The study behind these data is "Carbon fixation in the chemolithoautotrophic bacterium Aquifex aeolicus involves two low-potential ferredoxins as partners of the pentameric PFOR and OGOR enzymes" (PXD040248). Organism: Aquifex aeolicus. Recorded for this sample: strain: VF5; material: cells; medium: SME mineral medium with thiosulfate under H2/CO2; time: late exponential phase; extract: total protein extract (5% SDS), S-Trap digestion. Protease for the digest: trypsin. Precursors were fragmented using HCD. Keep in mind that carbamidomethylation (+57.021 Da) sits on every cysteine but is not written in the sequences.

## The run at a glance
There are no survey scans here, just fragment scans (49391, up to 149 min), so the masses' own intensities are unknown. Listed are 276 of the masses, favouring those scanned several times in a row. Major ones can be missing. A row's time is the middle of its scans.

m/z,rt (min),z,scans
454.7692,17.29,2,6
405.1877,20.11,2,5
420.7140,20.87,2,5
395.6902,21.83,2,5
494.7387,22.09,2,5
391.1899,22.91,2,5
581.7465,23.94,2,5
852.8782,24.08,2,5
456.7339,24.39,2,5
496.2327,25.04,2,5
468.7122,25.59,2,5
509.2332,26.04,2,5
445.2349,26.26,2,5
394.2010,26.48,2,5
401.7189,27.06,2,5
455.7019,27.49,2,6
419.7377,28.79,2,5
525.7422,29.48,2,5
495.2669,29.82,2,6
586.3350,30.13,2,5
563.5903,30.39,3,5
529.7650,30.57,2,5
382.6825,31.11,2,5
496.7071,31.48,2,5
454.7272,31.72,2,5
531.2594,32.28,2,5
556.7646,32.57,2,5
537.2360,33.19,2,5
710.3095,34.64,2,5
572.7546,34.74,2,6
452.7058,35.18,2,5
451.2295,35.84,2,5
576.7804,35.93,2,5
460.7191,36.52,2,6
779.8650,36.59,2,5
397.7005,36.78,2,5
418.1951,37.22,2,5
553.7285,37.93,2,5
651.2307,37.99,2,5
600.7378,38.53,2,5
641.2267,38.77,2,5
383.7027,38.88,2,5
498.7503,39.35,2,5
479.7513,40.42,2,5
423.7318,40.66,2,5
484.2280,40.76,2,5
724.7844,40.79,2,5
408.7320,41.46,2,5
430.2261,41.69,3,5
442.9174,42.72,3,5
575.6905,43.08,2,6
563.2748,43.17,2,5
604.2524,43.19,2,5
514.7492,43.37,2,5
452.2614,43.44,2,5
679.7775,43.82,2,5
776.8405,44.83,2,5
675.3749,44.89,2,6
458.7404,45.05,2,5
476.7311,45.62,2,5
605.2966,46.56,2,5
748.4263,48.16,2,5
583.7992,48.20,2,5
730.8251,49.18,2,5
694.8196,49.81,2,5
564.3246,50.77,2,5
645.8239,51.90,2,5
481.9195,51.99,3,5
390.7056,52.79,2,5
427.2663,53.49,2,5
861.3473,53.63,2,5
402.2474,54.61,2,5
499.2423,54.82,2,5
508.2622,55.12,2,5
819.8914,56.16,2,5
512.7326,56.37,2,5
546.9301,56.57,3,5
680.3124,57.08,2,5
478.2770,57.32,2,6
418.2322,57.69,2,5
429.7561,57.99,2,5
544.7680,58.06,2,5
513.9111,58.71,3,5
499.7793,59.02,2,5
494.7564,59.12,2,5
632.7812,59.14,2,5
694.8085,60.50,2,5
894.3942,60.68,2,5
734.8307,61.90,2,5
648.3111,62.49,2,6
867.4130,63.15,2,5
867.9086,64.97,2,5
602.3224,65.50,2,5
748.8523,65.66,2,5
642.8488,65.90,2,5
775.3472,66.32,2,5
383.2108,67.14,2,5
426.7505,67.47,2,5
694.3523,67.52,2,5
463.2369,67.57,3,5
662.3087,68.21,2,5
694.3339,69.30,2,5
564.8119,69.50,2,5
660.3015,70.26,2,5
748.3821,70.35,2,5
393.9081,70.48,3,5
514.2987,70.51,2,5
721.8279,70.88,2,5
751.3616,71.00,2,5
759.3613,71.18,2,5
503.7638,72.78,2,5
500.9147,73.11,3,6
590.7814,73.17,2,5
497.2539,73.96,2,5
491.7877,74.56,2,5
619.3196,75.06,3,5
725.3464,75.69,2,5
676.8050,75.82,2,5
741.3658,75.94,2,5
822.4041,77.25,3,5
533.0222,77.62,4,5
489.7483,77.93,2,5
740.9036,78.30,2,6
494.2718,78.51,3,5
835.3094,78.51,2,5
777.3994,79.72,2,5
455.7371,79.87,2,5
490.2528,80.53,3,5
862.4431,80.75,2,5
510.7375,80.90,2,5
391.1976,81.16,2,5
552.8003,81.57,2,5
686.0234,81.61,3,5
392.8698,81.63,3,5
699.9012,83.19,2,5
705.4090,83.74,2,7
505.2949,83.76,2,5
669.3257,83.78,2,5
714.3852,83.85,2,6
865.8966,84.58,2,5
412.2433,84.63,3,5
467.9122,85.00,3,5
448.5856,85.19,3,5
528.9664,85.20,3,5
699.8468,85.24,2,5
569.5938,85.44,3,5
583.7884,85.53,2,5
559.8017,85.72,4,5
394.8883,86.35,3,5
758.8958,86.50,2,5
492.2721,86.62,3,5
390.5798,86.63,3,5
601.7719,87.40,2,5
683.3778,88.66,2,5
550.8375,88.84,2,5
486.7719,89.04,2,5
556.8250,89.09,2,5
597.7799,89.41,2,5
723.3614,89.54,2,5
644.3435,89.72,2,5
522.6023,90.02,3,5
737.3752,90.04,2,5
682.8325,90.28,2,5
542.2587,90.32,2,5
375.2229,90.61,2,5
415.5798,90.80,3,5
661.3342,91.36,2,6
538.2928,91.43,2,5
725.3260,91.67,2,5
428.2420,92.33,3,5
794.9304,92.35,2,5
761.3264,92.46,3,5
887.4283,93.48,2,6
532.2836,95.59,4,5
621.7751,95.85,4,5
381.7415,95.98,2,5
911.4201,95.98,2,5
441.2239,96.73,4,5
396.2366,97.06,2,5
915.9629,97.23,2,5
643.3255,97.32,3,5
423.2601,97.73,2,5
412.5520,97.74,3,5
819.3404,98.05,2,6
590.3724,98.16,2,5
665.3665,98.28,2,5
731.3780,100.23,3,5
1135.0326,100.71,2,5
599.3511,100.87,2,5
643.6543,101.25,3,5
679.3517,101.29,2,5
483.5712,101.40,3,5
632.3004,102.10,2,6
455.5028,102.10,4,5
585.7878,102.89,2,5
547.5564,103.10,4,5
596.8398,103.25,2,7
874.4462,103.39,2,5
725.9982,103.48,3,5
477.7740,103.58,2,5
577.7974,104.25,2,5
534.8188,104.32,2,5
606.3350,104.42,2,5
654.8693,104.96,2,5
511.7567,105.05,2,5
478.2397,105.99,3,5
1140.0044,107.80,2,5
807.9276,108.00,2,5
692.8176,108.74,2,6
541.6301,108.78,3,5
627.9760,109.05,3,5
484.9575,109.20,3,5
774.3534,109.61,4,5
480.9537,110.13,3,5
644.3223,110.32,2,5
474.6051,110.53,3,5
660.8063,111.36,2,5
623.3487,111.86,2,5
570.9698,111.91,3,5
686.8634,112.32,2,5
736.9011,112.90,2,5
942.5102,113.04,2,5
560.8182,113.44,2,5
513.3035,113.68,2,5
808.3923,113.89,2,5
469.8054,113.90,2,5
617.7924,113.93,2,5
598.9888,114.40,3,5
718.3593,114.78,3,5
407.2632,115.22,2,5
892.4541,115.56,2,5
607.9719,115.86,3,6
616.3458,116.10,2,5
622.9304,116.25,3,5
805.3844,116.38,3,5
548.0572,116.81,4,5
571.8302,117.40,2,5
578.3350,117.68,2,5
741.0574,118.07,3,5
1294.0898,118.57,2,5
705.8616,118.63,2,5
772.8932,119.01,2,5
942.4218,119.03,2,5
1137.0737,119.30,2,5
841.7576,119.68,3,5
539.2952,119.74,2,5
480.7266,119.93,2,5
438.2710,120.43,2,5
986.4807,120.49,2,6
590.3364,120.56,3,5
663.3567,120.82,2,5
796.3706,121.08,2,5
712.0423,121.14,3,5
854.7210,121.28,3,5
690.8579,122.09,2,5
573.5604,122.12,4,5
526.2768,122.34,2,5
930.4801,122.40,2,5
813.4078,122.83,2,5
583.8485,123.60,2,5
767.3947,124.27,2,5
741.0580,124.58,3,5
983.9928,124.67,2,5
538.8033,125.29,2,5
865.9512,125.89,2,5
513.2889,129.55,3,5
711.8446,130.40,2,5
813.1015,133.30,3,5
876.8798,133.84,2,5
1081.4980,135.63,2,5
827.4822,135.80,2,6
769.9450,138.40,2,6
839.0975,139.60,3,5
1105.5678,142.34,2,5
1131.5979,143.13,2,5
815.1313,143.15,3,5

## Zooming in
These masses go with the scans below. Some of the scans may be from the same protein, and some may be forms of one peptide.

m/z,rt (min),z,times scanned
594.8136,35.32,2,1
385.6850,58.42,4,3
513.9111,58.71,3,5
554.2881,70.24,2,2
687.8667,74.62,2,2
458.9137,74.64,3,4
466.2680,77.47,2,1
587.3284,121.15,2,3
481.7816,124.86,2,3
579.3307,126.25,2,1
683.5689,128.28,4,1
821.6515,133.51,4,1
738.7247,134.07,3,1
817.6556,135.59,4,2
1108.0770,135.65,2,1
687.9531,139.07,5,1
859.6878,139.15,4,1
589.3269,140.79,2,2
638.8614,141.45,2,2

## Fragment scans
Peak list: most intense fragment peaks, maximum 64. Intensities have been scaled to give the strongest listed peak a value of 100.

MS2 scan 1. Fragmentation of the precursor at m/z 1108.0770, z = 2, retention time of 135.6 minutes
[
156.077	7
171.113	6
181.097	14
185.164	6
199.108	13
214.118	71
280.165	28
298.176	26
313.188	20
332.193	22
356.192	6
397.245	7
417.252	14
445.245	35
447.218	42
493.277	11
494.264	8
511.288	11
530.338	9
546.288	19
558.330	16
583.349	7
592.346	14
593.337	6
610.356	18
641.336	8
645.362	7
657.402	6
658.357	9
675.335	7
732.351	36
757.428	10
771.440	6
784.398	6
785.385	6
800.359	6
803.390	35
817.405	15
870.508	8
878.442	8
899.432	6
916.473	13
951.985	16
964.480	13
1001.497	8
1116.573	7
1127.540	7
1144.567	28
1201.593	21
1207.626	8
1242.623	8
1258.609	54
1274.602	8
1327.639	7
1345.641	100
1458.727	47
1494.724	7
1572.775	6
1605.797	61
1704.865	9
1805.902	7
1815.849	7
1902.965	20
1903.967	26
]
Ions assigned: 332.19 y3, 447.22 y4, 546.29 y5, 675.34 y6, 732.35 y7, 803.39 y8, 916.47 y9, 1144.57 y11, 1201.59 y12, 1258.61 y13, 1345.64 y14, 1458.73 y15, 1605.80 y16, 1704.87 y17, 1805.90 y18, 1902.97 y19, 951.99 y19^2+, 214.12 b2, 313.19 b3, 511.29 b5, 610.36 b6, 757.43 b7, 870.51 b8, 785.39 y8-H2O, 1127.54 y11-NH3, 1327.64 y14-H2O, 493.28 b5-H2O, 494.26 b5-NH3, 592.35 b6-H2O, 171.11 internal PT-CO, 181.10 internal PT-H2O, 199.11 internal PT, 280.17 internal VPT-H2O, 298.18 internal VPT, 397.25 internal VPTV, 445.25 internal PTVF, 558.33 internal PTVFI, 645.36 internal PTVFIS, 1903.97 y19 M+1
Candidates, best first:
* VNVPTVFISGGPMLAGEVN(deam)GQK [99%]

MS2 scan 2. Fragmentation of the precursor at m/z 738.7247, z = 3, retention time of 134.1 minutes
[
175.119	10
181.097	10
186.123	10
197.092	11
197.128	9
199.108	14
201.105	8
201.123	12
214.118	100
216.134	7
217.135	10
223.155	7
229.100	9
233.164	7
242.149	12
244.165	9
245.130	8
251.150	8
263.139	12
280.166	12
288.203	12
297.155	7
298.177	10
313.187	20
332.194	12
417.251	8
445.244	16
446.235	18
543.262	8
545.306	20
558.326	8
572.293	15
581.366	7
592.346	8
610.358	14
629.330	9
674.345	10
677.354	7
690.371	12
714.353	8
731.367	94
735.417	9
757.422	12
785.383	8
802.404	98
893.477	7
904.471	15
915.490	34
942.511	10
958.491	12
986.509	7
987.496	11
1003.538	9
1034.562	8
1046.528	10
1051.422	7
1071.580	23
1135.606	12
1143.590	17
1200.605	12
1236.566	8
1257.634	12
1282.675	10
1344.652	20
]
Against scan 1, this peptide measures about 0.99 Da lighter. Recurring here: that scan's b2, b3, b6, b7 and y3. Shifted by that mass: that scan's y4 to 446.24, y5 to 545.31, y6 to 674.35, y7 to 731.37, y8 to 802.40.
Ions assigned: 332.19 y3, 446.24 y4, 545.31 y5, 674.35 y6, 731.37 y7, 802.40 y8, 915.49 y9, 1046.53 y10, 1143.59 y11, 572.29 y11^2+, 1200.61 y12, 1257.63 y13, 1344.65 y14, 214.12 b2, 313.19 b3, 610.36 b6, 757.42 b7, 1071.58 b11, 785.38 y8-NH3, 197.09 b2-NH3, 592.35 b6-H2O, 186.12 a2, 181.10 internal PT-H2O, 197.13 internal VP, 199.11 internal PT, 201.11 internal PM-CO, 201.12 internal TV, 217.14 internal ML-CO, 229.10 internal PM, 242.15 internal LAG, 245.13 internal ML, 280.17 internal VPT-H2O, 298.18 internal VPT, 445.24 internal PTVF, 558.33 internal PTVFI
Candidates, best first:
* VNVPTVFISGGPMLAGEVNGQK [99%]

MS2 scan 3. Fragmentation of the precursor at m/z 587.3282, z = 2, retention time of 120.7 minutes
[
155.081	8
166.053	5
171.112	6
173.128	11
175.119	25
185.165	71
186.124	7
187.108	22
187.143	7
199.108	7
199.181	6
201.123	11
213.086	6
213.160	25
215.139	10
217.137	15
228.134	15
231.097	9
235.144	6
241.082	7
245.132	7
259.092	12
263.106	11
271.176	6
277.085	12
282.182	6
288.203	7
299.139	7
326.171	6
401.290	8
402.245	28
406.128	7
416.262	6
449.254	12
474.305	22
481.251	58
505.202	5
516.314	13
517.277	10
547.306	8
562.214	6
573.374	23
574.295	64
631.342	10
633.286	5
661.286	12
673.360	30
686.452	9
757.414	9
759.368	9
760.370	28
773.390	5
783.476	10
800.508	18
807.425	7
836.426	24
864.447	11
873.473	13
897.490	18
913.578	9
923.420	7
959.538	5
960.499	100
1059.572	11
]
Ions assigned: 175.12 y1, 288.20 y2, 416.26 y4, 547.31 y5, 807.43 y7, 864.45 y8, 481.25 y9^2+, 213.16 b2, 271.18 y2-NH3, 449.25 y9-CH4SO^2+, 185.17 a2
Candidates, best first:
* IVPGM(ox)LMGALR [85%]
* IVPGMLM(ox)GALR [10%]
The site of the modification is ambiguous.
Likely co-fragmented peptide: M(ox)EEVGVVYYVGDGVAR (3+), giving 277.09 b2, 402.25 y4, 406.13 b3, 517.28 y5, 574.30 y6, 661.29 b6, 673.36 y7, 836.43 y8, 923.42 b8

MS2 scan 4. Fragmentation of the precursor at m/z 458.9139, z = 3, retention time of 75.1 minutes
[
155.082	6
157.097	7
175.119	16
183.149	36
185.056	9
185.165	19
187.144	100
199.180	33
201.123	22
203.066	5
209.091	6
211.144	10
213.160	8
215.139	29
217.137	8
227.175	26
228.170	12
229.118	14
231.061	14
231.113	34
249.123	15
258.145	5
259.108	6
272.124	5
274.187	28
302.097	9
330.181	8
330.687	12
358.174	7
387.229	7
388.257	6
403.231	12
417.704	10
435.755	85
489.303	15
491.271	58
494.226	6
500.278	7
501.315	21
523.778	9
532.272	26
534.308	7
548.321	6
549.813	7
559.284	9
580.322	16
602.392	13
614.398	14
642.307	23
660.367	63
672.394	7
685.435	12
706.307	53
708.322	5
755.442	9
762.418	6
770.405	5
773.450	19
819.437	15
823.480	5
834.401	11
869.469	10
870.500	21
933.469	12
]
Ions assigned: 175.12 y1, 274.19 y2, 403.23 y3, 532.27 y4, 660.37 y5, 330.69 y5^2+, 773.45 y6, 387.23 y6^2+, 870.50 y7, 435.76 y7^2+, 500.28 y8^2+, 549.81 y9^2+, 755.44 y6-H2O, 491.27 y8-H2O^2+, 259.11 b2-H2O, 358.17 b3-H2O, 249.12 a2
Candidates, best first:
* EFVEPIKEEVR [99%]
Likely co-fragmented peptide: TLIIVKPDAM(ox)EK (3+), giving 215.14 b2, 494.23 y4, 706.31 y6, 834.40 y7, 933.47 y8

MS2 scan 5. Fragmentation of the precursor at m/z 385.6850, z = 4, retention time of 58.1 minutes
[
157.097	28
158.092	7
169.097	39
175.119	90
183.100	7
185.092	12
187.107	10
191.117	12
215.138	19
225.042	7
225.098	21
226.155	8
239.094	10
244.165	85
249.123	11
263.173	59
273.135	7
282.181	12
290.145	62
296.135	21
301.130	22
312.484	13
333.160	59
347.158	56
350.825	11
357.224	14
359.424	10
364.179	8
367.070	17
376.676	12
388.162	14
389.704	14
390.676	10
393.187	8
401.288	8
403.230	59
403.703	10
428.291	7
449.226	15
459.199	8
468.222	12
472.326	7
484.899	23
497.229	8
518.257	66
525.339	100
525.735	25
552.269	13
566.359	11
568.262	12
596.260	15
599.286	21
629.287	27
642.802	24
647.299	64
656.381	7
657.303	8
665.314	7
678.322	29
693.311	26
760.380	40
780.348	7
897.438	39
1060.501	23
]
Ions assigned: 175.12 y1, 290.15 y2, 403.23 y3, 518.26 y4, 647.30 y5, 760.38 y6, 897.44 y7, 449.23 y7^2+, 1060.50 y8, 599.29 y9^2+, 642.80 y10^2+, 678.32 y11^2+, 484.90 y12^3+, 185.09 b2, 780.35 b7, 390.68 b7^2+, 158.09 y1-NH3, 629.29 y5-H2O, 157.10 a2, 169.10 internal PA, 225.10 internal SH, 273.14 internal HY-CO, 296.14 internal ASH, 301.13 internal HY, 388.16 internal SHY, 393.19 internal PASH, 459.20 internal ASHY, 693.31 internal PASHYH
Candidates, best first:
* SPASHYHIEDLDR [99%]

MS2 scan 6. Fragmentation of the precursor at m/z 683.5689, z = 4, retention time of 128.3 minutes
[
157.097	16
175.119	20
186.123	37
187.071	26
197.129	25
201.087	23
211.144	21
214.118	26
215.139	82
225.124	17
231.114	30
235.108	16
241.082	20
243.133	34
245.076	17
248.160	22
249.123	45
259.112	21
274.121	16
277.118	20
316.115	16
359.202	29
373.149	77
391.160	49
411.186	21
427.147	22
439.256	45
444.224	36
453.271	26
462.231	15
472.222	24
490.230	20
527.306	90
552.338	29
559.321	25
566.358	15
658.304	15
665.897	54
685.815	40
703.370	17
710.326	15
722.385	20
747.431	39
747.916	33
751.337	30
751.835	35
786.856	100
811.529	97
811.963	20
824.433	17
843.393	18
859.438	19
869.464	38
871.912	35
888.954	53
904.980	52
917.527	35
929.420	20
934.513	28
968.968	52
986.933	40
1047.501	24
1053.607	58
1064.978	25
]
Ions assigned: 175.12 y1, 359.20 y3, 559.32 y5, 722.39 y6, 859.44 y7, 1047.50 y9, 685.82 y12^2+, 751.34 y13^2+, 786.86 y14^2+, 843.39 y15^2+, 871.91 y16^2+, 929.42 y17^2+, 986.93 y18^2+, 658.30 y18^3+, 1064.98 y20^2+, 710.33 y20^3+, 277.12 b2, 391.16 b3, 490.23 b4, 259.11 b2-H2O, 373.15 b3-H2O, 472.22 b4-H2O, 249.12 a2, 751.84 y13^2+ M+1
Candidates, best first:
* EFNVIGVDDGIAMGHEGMHYSLPSR [99%]

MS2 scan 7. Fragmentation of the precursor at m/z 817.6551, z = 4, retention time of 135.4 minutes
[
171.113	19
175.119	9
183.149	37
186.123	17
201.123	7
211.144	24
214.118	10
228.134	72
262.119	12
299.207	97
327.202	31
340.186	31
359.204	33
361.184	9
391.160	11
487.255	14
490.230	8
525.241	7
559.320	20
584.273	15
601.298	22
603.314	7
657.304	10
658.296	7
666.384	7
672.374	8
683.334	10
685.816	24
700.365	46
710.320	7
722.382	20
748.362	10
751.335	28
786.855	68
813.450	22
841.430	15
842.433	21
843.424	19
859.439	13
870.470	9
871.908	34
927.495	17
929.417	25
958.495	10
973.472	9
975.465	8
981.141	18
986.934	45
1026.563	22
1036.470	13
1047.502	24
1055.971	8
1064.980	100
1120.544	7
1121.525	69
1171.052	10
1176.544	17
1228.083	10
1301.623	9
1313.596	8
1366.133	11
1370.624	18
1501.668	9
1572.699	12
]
Compared with scan 6, the neutral mass is about 536.34 Da heavier. Recurring here: scan 6's y13^2+, y14^2+, y16^2+, y17^2+, y18^2+, y18^3+, y20^2+ and y20^3+. Shifted by that mass: scan 6's b2 to 813.45 (b8 here), b3 to 927.50 (b9 here), b4 to 1026.56 (b10 here).
Ions assigned: 175.12 y1, 359.20 y3, 559.32 y5, 722.38 y6, 859.44 y7, 1047.50 y9, 1176.54 y10, 1313.60 y11, 657.30 y11^2+, 1370.62 y12, 685.82 y12^2+, 1501.67 y13, 751.34 y13^2+, 1572.70 y14, 786.86 y14^2+, 871.91 y16^2+, 929.42 y17^2+, 986.93 y18^2+, 658.30 y18^3+, 1036.47 y19^2+, 1064.98 y20^2+, 710.32 y20^3+, 1121.53 y21^2+, 1171.05 y22^2+, 1228.08 y23^2+, 1301.62 y24^2+, 1366.13 y25^2+, 981.14 y27^3+, 171.11 b2, 228.13 b3, 327.20 b4, 666.38 b7, 813.45 b8, 927.50 b9, 1026.56 b10, 841.43 y7-H2O, 1055.97 y20-H2O^2+, 299.21 a4, 183.15 internal PI-CO, 186.12 internal NV-CO, 201.12 internal SL, 211.14 internal PI, 214.12 internal NV, 262.12 internal FN, 340.19 internal PIE, 361.18 internal FNV, 391.16 internal EFN, 487.26 internal PIEF, 490.23 internal EFNV, 601.30 internal PIEFN, 700.37 internal PIEFNV
Candidates, best first:
* LGGVPIEFNVIGVDDGIAMGHEGMHYSLPSR [99%]

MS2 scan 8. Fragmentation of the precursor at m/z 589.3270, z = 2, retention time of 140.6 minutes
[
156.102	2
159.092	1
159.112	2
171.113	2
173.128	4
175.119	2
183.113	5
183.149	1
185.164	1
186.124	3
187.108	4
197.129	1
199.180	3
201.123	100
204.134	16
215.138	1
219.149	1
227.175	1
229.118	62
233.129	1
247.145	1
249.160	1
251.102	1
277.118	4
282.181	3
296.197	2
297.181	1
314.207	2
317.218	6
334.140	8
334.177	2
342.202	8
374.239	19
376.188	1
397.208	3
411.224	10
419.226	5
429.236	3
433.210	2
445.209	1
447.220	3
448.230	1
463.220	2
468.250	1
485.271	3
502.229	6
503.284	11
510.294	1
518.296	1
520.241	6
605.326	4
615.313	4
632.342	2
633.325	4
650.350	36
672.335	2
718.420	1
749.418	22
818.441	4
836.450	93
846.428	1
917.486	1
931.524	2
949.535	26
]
Ions assigned: 204.13 y2, 317.22 y3, 374.24 y4, 503.28 y5, 650.35 y6, 749.42 y7, 836.45 y8, 949.54 y9, 229.12 b2, 342.20 b3, 429.24 b4, 186.12 y2-H2O, 187.11 y2-NH3, 485.27 y5-H2O, 632.34 y6-H2O, 633.33 y6-NH3, 818.44 y8-H2O, 931.52 y9-H2O, 411.22 b4-H2O, 510.29 b5-H2O, 201.12 a2, 314.21 a3, 171.11 internal GI, 199.18 internal LI-CO, 219.15 internal VF-CO, 227.18 internal LI, 247.15 internal VF, 277.12 internal FE, 334.14 internal FEG, 334.18 internal SVF, 376.19 internal VFE, 433.21 internal VFEG, 463.22 internal SVFE
Candidates, best first:
* DLISVFEGIGK [99%]

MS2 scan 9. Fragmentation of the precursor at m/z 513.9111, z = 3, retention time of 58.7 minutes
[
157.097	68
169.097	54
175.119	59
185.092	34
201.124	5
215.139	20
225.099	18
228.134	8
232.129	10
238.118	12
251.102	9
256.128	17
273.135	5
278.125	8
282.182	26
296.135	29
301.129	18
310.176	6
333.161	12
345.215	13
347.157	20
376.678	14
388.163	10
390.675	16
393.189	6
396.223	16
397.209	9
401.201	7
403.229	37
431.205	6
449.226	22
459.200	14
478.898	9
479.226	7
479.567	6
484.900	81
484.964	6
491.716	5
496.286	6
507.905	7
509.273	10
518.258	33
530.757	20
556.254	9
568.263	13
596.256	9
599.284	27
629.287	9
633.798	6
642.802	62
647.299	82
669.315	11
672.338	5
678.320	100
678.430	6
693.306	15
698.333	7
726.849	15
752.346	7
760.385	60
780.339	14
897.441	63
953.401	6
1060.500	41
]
Same neutral mass as scan 5, in a different charge state. Recurring here: scan 5's y6, y7, y7^2+, y8, y9^2+, y10^2+, y11^2+ and y12^3+.
Ions assigned: 175.12 y1, 403.23 y3, 518.26 y4, 647.30 y5, 760.39 y6, 897.44 y7, 449.23 y7^2+, 1060.50 y8, 530.76 y8^2+, 599.28 y9^2+, 642.80 y10^2+, 678.32 y11^2+, 726.85 y12^2+, 484.90 y12^3+, 185.09 b2, 256.13 b3, 780.34 b7, 390.68 b7^2+, 629.29 y5-H2O, 633.80 y10-H2O^2+, 669.32 y11-H2O^2+, 238.12 b3-H2O, 157.10 a2, 228.13 a3, 752.35 a7, 507.91 p-H2O^3+, 169.10 internal PA, 225.10 internal SH, 273.14 internal HY-CO, 278.13 internal ASH-H2O, 296.14 internal ASH, 301.13 internal HY, 388.16 internal SHY, 393.19 internal PASH, 459.20 internal ASHY, 556.25 internal PASHY, 693.31 internal PASHYH
Candidates, best first:
* SPASHYHIEDLDR [99%]

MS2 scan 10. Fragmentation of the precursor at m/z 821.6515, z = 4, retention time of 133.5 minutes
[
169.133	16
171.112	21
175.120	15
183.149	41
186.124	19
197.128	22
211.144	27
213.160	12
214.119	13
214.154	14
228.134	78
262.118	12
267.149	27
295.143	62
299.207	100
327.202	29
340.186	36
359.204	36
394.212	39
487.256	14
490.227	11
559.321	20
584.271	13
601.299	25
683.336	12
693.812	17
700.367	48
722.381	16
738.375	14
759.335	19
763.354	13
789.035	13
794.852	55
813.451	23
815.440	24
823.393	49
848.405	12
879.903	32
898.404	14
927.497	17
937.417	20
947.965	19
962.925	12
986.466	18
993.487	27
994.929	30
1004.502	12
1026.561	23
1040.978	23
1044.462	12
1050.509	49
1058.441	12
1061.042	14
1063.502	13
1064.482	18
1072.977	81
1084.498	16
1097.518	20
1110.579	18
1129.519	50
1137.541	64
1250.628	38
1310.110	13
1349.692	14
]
Against scan 7, this peptide measures about 15.99 Da heavier. Recurring here: scan 7's b4, b8, b9, b10, y1, y3, y5 and y6. Shifted by that mass, divided by the ion's charge: scan 7's y9 to 1063.50, y12^2+ to 693.81, y13^2+ to 759.34, y14^2+ to 794.85, y16^2+ to 879.90.
Ions assigned: 175.12 y1, 359.20 y3, 559.32 y5, 722.38 y6, 1063.50 y9, 693.81 y12^2+, 759.34 y13^2+, 794.85 y14^2+, 879.90 y16^2+, 937.42 y17^2+, 994.93 y18^2+, 1044.46 y19^2+, 1072.98 y20^2+, 1129.52 y21^2+, 986.47 y27^3+, 171.11 b2, 228.13 b3, 327.20 b4, 813.45 b8, 927.50 b9, 1026.56 b10, 1040.98 y20-CH4SO^2+, 1097.52 y21-CH4SO^2+, 299.21 a4, 214.12 internal GGV, 340.19 internal PIE, 487.26 internal PIEF, 490.23 internal EFNV, 601.30 internal PIEFN, 700.37 internal PIEFNV
Candidates, best first:
* LGGVPIEFNVIGVDDGIAMGHEGM(ox)HYSLPSR [98%]

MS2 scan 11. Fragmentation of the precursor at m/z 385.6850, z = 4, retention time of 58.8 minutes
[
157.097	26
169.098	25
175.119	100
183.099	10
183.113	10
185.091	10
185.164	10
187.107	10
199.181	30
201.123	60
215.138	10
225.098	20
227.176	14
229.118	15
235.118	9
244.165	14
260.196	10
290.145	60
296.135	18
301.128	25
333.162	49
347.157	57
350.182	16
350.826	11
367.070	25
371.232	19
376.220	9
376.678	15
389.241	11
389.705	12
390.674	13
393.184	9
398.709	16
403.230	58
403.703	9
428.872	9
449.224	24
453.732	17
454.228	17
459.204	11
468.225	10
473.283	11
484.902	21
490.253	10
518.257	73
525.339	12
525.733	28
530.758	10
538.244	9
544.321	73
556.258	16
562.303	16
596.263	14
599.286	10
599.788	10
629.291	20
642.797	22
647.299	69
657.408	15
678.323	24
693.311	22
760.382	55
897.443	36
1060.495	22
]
Same precursor as scan 5. The peaks in common include scan 5's y6, y7, y7^2+, y8, y9^2+, y10^2+, y11^2+ and y12^3+.
Ions assigned: 175.12 y1, 290.15 y2, 403.23 y3, 518.26 y4, 647.30 y5, 760.38 y6, 897.44 y7, 449.22 y7^2+, 1060.50 y8, 530.76 y8^2+, 599.29 y9^2+, 642.80 y10^2+, 428.87 y10^3+, 678.32 y11^2+, 484.90 y12^3+, 185.09 b2, 390.67 b7^2+, 629.29 y5-H2O, 157.10 a2, 169.10 internal PA, 201.12 internal DL-CO, 225.10 internal SH, 229.12 internal DL, 296.14 internal ASH, 301.13 internal HY, 693.31 internal PASHYH, 599.79 y9^2+ M+1
Candidates, best first:
* SPASHYHIEDLDR [99%]

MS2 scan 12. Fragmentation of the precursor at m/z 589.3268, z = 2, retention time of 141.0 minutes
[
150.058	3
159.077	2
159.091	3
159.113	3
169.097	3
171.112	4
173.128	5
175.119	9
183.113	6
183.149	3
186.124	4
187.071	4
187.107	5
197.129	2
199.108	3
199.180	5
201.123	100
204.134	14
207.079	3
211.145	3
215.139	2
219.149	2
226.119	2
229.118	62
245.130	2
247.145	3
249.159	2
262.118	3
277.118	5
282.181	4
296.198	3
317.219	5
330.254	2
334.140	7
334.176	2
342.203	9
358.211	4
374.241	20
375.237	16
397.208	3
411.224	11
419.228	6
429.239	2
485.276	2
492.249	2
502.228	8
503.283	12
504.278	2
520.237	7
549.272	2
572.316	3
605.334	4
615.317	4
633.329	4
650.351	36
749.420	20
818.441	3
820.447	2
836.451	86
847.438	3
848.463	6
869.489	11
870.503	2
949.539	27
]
The same precursor as scan 8 and at about the same time. Recurring here: scan 8's y2, y3, y4, y5, y6, y7, y8 and y9.
Ions assigned: 204.13 y2, 317.22 y3, 374.24 y4, 503.28 y5, 650.35 y6, 749.42 y7, 836.45 y8, 949.54 y9, 229.12 b2, 342.20 b3, 429.24 b4, 186.12 y2-H2O, 187.11 y2-NH3, 485.28 y5-H2O, 633.33 y6-NH3, 818.44 y8-H2O, 411.22 b4-H2O, 201.12 a2, 159.08 internal EG-CO, 171.11 internal GI, 187.07 internal EG, 219.15 internal VF-CO, 247.15 internal VF, 277.12 internal FE, 334.14 internal FEG, 334.18 internal SVF
Candidates, best first:
* DLISVFEGIGK [99%]

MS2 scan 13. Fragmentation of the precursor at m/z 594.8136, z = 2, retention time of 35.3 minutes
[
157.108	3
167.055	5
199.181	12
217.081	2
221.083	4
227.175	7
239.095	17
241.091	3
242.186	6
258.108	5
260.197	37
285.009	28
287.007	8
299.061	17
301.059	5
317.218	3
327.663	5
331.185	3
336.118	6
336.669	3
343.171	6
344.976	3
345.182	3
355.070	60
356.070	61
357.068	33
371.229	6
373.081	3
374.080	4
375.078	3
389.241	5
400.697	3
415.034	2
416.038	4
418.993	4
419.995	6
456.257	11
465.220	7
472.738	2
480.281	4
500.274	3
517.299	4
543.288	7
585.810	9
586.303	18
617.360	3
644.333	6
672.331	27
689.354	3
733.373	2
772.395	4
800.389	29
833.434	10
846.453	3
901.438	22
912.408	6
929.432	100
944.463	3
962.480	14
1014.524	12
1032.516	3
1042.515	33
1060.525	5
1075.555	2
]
Ions assigned: 260.20 y2, 389.24 y3, 517.30 y4, 733.37 y6, 846.45 y7, 1032.52 y9, 343.17 b3, 456.26 b4, 543.29 b5, 672.33 b6, 336.67 b6^2+, 800.39 b7, 400.70 b7^2+, 929.43 b8, 465.22 b8^2+, 1042.52 b9, 242.19 y2-H2O, 371.23 y3-H2O, 500.27 y4-NH3, 327.66 b6-H2O^2+, 912.41 b8-NH3, 644.33 a6, 772.40 a7, 901.44 a8, 1014.52 a9, 585.81 p-H2O^2+, 586.30 p-NH3^2+, 217.08 internal SE, 258.11 internal EQ
Candidates, best first:
* RGEISEQELK [99%]

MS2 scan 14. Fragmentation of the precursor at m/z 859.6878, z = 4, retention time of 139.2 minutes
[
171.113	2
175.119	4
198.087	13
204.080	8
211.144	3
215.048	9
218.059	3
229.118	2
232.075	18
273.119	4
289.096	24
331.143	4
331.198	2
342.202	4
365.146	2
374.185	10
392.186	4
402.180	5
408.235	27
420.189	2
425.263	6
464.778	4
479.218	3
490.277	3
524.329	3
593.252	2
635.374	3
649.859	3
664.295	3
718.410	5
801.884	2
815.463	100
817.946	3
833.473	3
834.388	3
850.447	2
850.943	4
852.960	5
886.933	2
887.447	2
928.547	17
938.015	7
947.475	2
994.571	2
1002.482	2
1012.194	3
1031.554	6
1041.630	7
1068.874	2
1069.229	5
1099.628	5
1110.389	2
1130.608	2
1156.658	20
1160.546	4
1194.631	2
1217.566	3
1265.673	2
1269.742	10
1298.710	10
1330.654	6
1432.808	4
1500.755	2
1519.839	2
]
Ions assigned: 175.12 y1, 425.26 y3, 524.33 y4, 331.20 y5^2+, 718.41 y6, 815.46 y7, 408.24 y7^2+, 928.55 y8, 464.78 y8^2+, 1041.63 y9, 1156.66 y10, 1269.74 y11, 635.37 y11^2+, 1432.81 y12, 1519.84 y13, 852.96 y15^2+, 938.02 y17^2+, 1099.63 y20^2+, 1012.19 y27^3+, 232.08 b2, 289.10 b3, 402.18 b4, 204.08 a2, 374.19 a4, 171.11 internal GL, 211.14 internal PL, 218.06 internal CG, 229.12 internal ID, 273.12 internal ANS, 331.14 internal CGL, 365.15 internal NSY
Candidates, best first:
* ACGLSDEDFDKPLIGIANSYIDIIPGHVHLR [99%]
Likely co-fragmented peptide: VIELADFVGSTSQILK (2+), giving 342.20 b3, 833.47 y8, 1194.63 y11, 1265.67 y12

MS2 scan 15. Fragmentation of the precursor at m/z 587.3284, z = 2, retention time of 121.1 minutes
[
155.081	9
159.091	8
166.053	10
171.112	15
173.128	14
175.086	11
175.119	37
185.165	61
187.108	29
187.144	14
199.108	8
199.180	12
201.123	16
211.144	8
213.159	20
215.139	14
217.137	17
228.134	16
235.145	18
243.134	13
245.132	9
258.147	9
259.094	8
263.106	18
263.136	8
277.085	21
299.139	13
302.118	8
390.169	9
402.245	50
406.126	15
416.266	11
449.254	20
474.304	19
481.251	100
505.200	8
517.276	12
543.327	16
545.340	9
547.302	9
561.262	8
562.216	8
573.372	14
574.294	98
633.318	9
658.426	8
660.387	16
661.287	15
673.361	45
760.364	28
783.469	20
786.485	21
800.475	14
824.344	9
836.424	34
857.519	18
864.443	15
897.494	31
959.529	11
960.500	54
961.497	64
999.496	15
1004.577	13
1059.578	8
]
Same precursor as scan 3 and at about the same time. Shared peaks include scan 3's b2, y1, y4, y5, y8 and y9^2+.
Ions assigned: 175.12 y1, 416.27 y4, 547.30 y5, 660.39 y6, 864.44 y8, 961.50 y9, 481.25 y9^2+, 213.16 b2, 897.49 y9-CH4SO, 449.25 y9-CH4SO^2+, 185.17 a2, 302.12 internal PGM(ox)
Candidates, best first:
* IVPGM(ox)LMGALR [99%]
Likely co-fragmented peptide: M(ox)EEVGVVYYVGDGVAR (3+), giving 277.09 b2, 402.25 y4, 406.13 b3, 505.20 b4, 517.28 y5, 562.22 b5, 574.29 y6, 661.29 b6, 673.36 y7, 836.42 y8, 999.50 y9

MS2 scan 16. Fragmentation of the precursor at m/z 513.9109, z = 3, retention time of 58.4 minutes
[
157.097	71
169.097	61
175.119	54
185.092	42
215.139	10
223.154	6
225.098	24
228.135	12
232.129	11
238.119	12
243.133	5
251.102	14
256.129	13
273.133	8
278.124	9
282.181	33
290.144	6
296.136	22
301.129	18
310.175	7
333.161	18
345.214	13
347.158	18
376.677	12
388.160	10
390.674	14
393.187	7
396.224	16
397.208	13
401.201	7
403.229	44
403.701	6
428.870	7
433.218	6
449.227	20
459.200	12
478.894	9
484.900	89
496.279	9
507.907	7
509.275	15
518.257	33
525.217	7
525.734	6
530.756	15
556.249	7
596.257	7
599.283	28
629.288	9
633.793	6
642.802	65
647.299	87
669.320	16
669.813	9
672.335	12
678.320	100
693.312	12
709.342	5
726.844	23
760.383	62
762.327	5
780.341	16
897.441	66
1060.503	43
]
The same neutral mass as scan 5, at another charge and at about the same time. The peaks in common include that scan's y6, y7, y7^2+, y8, y9^2+, y10^2+, y11^2+ and y12^3+.
Ions assigned: 175.12 y1, 290.14 y2, 403.23 y3, 518.26 y4, 647.30 y5, 760.38 y6, 897.44 y7, 449.23 y7^2+, 1060.50 y8, 530.76 y8^2+, 599.28 y9^2+, 642.80 y10^2+, 428.87 y10^3+, 678.32 y11^2+, 726.84 y12^2+, 484.90 y12^3+, 185.09 b2, 256.13 b3, 780.34 b7, 390.67 b7^2+, 629.29 y5-H2O, 633.79 y10-H2O^2+, 669.32 y11-H2O^2+, 669.81 y11-NH3^2+, 238.12 b3-H2O, 762.33 b7-H2O, 157.10 a2, 228.14 a3, 507.91 p-H2O^3+, 169.10 internal PA, 215.14 internal IE-CO, 225.10 internal SH, 243.13 internal IE, 273.13 internal HY-CO, 278.12 internal ASH-H2O, 296.14 internal ASH, 301.13 internal HY, 388.16 internal SHY, 393.19 internal PASH, 459.20 internal ASHY, 525.22 internal SHYH, 556.25 internal PASHY, 693.31 internal PASHYH
Candidates, best first:
* SPASHYHIEDLDR [99%]

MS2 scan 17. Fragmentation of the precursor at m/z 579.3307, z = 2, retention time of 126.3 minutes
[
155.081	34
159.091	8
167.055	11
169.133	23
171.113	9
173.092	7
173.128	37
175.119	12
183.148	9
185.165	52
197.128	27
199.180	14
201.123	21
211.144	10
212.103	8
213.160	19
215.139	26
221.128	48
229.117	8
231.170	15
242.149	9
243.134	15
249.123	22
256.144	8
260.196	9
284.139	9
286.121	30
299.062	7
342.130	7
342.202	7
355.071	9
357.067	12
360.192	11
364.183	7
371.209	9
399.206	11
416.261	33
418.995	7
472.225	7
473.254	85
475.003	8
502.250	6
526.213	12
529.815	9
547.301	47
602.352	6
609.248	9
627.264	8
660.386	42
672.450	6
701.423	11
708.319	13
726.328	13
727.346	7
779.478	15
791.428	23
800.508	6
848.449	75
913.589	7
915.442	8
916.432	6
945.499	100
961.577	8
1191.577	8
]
Against scan 3, the neutral mass is about 16.00 Da lighter. The peaks in common include scan 3's b2, y1, y4 and y5. Moved by the same mass, divided by the ion's charge: scan 3's y7 to 791.43, y8 to 848.45, y9^2+ to 473.25.
Ions assigned: 175.12 y1, 416.26 y4, 547.30 y5, 660.39 y6, 791.43 y7, 848.45 y8, 945.50 y9, 473.25 y9^2+, 213.16 b2, 185.17 a2, 155.08 internal PG, 169.13 internal VP-CO, 197.13 internal VP, 242.15 internal GAL, 286.12 internal PGM, 399.21 internal PGML
Candidates, best first:
* IVPGMLMGALR [99%]

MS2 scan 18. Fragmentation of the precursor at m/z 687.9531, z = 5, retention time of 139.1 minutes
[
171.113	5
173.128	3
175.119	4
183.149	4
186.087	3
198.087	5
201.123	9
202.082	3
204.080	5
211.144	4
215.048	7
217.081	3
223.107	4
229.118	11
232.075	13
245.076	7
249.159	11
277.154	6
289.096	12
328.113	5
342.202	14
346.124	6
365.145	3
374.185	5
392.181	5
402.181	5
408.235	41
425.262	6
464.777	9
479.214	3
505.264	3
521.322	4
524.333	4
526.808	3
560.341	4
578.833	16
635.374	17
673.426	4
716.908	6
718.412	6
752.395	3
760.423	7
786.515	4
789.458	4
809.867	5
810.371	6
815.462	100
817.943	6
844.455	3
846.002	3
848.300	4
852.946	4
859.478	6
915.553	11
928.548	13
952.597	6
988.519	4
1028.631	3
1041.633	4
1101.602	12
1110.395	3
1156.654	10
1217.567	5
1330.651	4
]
Same neutral mass as scan 14, at another charge and at about the same time. Shared peaks include scan 14's y6, y7, y7^2+, y8, y8^2+, y9, y10 and y11^2+.
Ions assigned: 175.12 y1, 425.26 y3, 524.33 y4, 718.41 y6, 815.46 y7, 408.24 y7^2+, 928.55 y8, 464.78 y8^2+, 1041.63 y9, 521.32 y9^2+, 1156.65 y10, 578.83 y10^2+, 635.37 y11^2+, 716.91 y12^2+, 760.42 y13^2+, 232.08 b2, 289.10 b3, 402.18 b4, 1110.40 b10, 809.87 b15^2+, 844.46 y15-NH3^2+, 204.08 a2, 374.19 a4, 171.11 internal GL, 173.13 internal LS-CO, 183.15 internal PL-CO, 186.09 internal AN, 201.12 internal LS, 202.08 internal NS, 211.14 internal PL, 217.08 internal DE-CO, 229.12 internal ID, 245.08 internal DE, 249.16 internal YI-CO, 277.15 internal YI, 342.20 internal IDI, 365.15 internal NSY, 392.18 internal YID, 479.21 internal SYID, 505.26 internal YIDI, 810.37 b15^2+ M+1
Candidates, best first:
* ACGLSDEDFDKPLIGIANSYIDIIPGHVHLR [99%]

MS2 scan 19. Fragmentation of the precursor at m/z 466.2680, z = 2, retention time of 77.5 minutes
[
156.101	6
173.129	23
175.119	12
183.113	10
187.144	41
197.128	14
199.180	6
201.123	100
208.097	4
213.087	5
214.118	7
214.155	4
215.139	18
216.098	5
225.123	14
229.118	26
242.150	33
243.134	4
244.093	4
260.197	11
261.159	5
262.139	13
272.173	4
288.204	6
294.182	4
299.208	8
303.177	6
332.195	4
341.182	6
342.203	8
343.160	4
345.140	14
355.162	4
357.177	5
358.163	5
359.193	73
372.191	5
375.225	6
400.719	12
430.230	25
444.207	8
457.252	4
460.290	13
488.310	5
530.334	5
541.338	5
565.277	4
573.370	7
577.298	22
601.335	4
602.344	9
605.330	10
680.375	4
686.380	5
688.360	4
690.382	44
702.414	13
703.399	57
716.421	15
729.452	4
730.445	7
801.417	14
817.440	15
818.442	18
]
Ions assigned: 605.33 y5, 214.12 b3, 541.34 y5-CH4SO
Candidates, best first:
* VGGIPTIM(ox)K [55%]
* TIADLEIR as its M+1 isotope [5%]
More than one peptide fits the precursor and some of the fragments.

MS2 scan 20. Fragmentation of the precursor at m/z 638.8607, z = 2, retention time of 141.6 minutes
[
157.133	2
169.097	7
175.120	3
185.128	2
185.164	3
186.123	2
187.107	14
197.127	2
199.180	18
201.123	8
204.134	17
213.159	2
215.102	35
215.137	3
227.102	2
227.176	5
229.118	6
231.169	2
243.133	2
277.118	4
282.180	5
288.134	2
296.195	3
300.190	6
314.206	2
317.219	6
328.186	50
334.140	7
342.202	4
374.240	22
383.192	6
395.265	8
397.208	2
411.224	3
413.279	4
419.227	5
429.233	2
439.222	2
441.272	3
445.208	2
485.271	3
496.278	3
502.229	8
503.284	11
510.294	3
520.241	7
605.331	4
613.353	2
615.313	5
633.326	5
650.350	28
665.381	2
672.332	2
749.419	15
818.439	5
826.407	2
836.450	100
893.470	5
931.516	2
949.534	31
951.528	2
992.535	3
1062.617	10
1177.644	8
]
Compared with scan 8, the neutral mass is about 99.07 Da heavier. Shared peaks include that scan's y2, y3, y4, y5, y6, y7, y8 and y9. Shifted by that mass: that scan's b2 to 328.19 (b3 here), b3 to 441.27 (b4 here).
Ions assigned: 204.13 y2, 317.22 y3, 374.24 y4, 503.28 y5, 650.35 y6, 749.42 y7, 836.45 y8, 949.53 y9, 1062.62 y10, 1177.64 y11, 215.10 b2, 328.19 b3, 441.27 b4, 186.12 y2-H2O, 485.27 y5-H2O, 633.33 y6-NH3, 818.44 y8-H2O, 931.52 y9-H2O, 510.29 b5-H2O, 187.11 a2, 300.19 a3, 199.18 internal LI-CO, 201.12 internal IS, 227.18 internal LI, 229.12 internal DL, 277.12 internal FE, 296.20 internal LIS-H2O, 314.21 internal LIS, 334.14 internal FEG, 342.20 internal DLI, 429.23 internal DLIS
Candidates, best first:
* VDLISVFEGIGK [99%]

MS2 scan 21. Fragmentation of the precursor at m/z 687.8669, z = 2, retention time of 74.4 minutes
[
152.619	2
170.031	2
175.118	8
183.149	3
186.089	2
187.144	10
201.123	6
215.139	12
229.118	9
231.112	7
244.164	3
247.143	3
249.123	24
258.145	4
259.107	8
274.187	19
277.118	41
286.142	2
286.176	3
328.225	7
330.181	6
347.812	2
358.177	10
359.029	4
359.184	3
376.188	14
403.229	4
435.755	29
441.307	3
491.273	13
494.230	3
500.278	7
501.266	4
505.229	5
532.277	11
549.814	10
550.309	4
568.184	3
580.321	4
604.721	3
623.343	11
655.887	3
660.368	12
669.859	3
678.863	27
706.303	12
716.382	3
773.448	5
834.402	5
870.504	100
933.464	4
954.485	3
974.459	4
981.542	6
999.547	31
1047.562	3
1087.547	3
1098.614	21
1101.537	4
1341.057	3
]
Same neutral mass as scan 4, in a different charge state. The peaks in common include that scan's y3, y4, y5, y6, y7, y7^2+, y8^2+ and y9^2+.
Ions assigned: 175.12 y1, 274.19 y2, 403.23 y3, 532.28 y4, 660.37 y5, 773.45 y6, 870.50 y7, 435.76 y7^2+, 999.55 y8, 500.28 y8^2+, 1098.61 y9, 549.81 y9^2+, 623.34 y10^2+, 277.12 b2, 376.19 b3, 505.23 b4, 1101.54 b9, 981.54 y8-H2O, 491.27 y8-H2O^2+, 259.11 b2-H2O, 358.18 b3-H2O, 954.49 b8-H2O, 249.12 a2, 678.86 p-H2O^2+, 201.12 internal VE-CO, 229.12 internal VE, 247.14 internal FV, 258.15 internal KE
Candidates, best first:
* EFVEPIKEEVR [99%]

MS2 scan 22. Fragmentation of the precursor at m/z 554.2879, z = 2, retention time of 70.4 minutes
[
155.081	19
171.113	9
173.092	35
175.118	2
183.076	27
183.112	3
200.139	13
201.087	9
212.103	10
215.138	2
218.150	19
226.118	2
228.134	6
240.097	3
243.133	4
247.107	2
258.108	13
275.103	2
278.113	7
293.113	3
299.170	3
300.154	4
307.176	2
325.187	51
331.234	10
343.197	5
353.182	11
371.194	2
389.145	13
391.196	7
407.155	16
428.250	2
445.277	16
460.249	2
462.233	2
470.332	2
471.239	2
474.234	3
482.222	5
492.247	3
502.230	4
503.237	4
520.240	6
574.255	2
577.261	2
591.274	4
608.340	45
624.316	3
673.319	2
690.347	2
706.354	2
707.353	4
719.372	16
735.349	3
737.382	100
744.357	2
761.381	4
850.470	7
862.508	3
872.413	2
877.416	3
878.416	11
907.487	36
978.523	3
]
Ions assigned: 218.15 y2, 331.23 y3, 445.28 y4, 608.34 y5, 737.38 y6, 850.47 y7, 907.49 y8, 978.52 y9, 201.09 b2, 258.11 b3, 371.19 b4, 200.14 y2-H2O, 428.25 y4-NH3, 719.37 y6-H2O, 183.08 b2-H2O, 240.10 b3-H2O, 353.18 b4-H2O, 482.22 b5-H2O, 872.41 b8-H2O, 173.09 a2, 343.20 a4, 171.11 internal GI, 215.14 internal IE-CO, 228.13 internal NL, 243.13 internal IE, 275.10 internal EY-H2O, 278.11 internal YN, 293.11 internal EY, 299.17 internal NLA, 300.15 internal GIE, 389.15 internal EYN-H2O, 391.20 internal YNL, 407.16 internal EYN, 462.23 internal YNLA, 520.24 internal IEYN
Candidates, best first:
* EAGIEYNLAK [99%]

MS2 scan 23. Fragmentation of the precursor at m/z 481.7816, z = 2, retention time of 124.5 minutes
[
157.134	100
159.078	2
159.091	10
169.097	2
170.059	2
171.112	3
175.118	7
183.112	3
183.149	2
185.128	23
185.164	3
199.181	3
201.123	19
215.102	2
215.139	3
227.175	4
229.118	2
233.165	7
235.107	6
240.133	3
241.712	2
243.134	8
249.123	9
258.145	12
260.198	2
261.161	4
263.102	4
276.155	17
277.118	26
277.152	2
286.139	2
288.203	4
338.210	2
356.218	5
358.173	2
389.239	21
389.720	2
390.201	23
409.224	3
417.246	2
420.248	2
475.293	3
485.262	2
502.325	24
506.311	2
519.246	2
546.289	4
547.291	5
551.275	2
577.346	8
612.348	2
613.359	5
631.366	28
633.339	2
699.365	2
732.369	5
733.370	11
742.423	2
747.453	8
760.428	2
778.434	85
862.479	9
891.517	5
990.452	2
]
Ions assigned: 276.16 y2, 389.24 y3, 502.33 y4, 631.37 y5, 778.43 y6, 389.72 y6^2+, 891.52 y7, 185.13 b2, 258.15 y2-H2O, 613.36 y5-H2O, 760.43 y6-H2O, 157.13 a2, 199.18 internal LL-CO, 215.14 internal EL-CO, 227.18 internal LL, 233.17 internal LF-CO, 243.13 internal EL, 249.12 internal FE-CO, 261.16 internal LF, 277.12 internal FE, 356.22 internal ELL, 390.20 internal LFE, 485.26 internal ELLE
Candidates, best first:
* ALFELLEK [99%]

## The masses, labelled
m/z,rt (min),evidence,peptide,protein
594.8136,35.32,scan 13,RGEISEQELK,ilvD
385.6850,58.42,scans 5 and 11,SPASHYHIEDLDR,ilvD
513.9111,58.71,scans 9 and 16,SPASHYHIEDLDR,ilvD
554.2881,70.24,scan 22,EAGIEYNLAK,ilvD
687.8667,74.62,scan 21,EFVEPIKEEVR,ilvD
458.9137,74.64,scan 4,EFVEPIKEEVR,ilvD
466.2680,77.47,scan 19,VGGIPTIM(ox)K (uncertain),"ilvD, if the peptide is right"
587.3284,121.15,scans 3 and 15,IVPGM(ox)LMGALR,ilvD
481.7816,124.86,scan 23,ALFELLEK,ilvD
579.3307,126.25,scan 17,IVPGMLMGALR,ilvD
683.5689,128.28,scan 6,EFNVIGVDDGIAMGHEGMHYSLPSR,ilvD
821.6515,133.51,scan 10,LGGVPIEFNVIGVDDGIAMGHEGM(ox)HYSLPSR,ilvD
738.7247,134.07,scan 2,VNVPTVFISGGPMLAGEVNGQK,ilvD
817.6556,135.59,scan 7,LGGVPIEFNVIGVDDGIAMGHEGMHYSLPSR,ilvD
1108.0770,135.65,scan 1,VNVPTVFISGGPMLAGEVN(deam)GQK,ilvD
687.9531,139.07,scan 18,ACGLSDEDFDKPLIGIANSYIDIIPGHVHLR,ilvD
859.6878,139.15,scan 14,ACGLSDEDFDKPLIGIANSYIDIIPGHVHLR,ilvD
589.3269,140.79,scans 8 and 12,DLISVFEGIGK,ilvD
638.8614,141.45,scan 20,VDLISVFEGIGK,ilvD

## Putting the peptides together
- Scans 1, 2, 3, 4, 5, 6, 7, 8, 9, 10, 11, 12, 13, 14, 15, 16, 17, 18, 20, 21, 22 and 23: 12 peptides of Dihydroxy-acid dehydratase (ilvD, O67009). These scans cover residues 23-64, 66-96, 124-168, 171-180, 236-243, 282-291 and 306-318 of its 555 residues. Scan 19 may belong here too.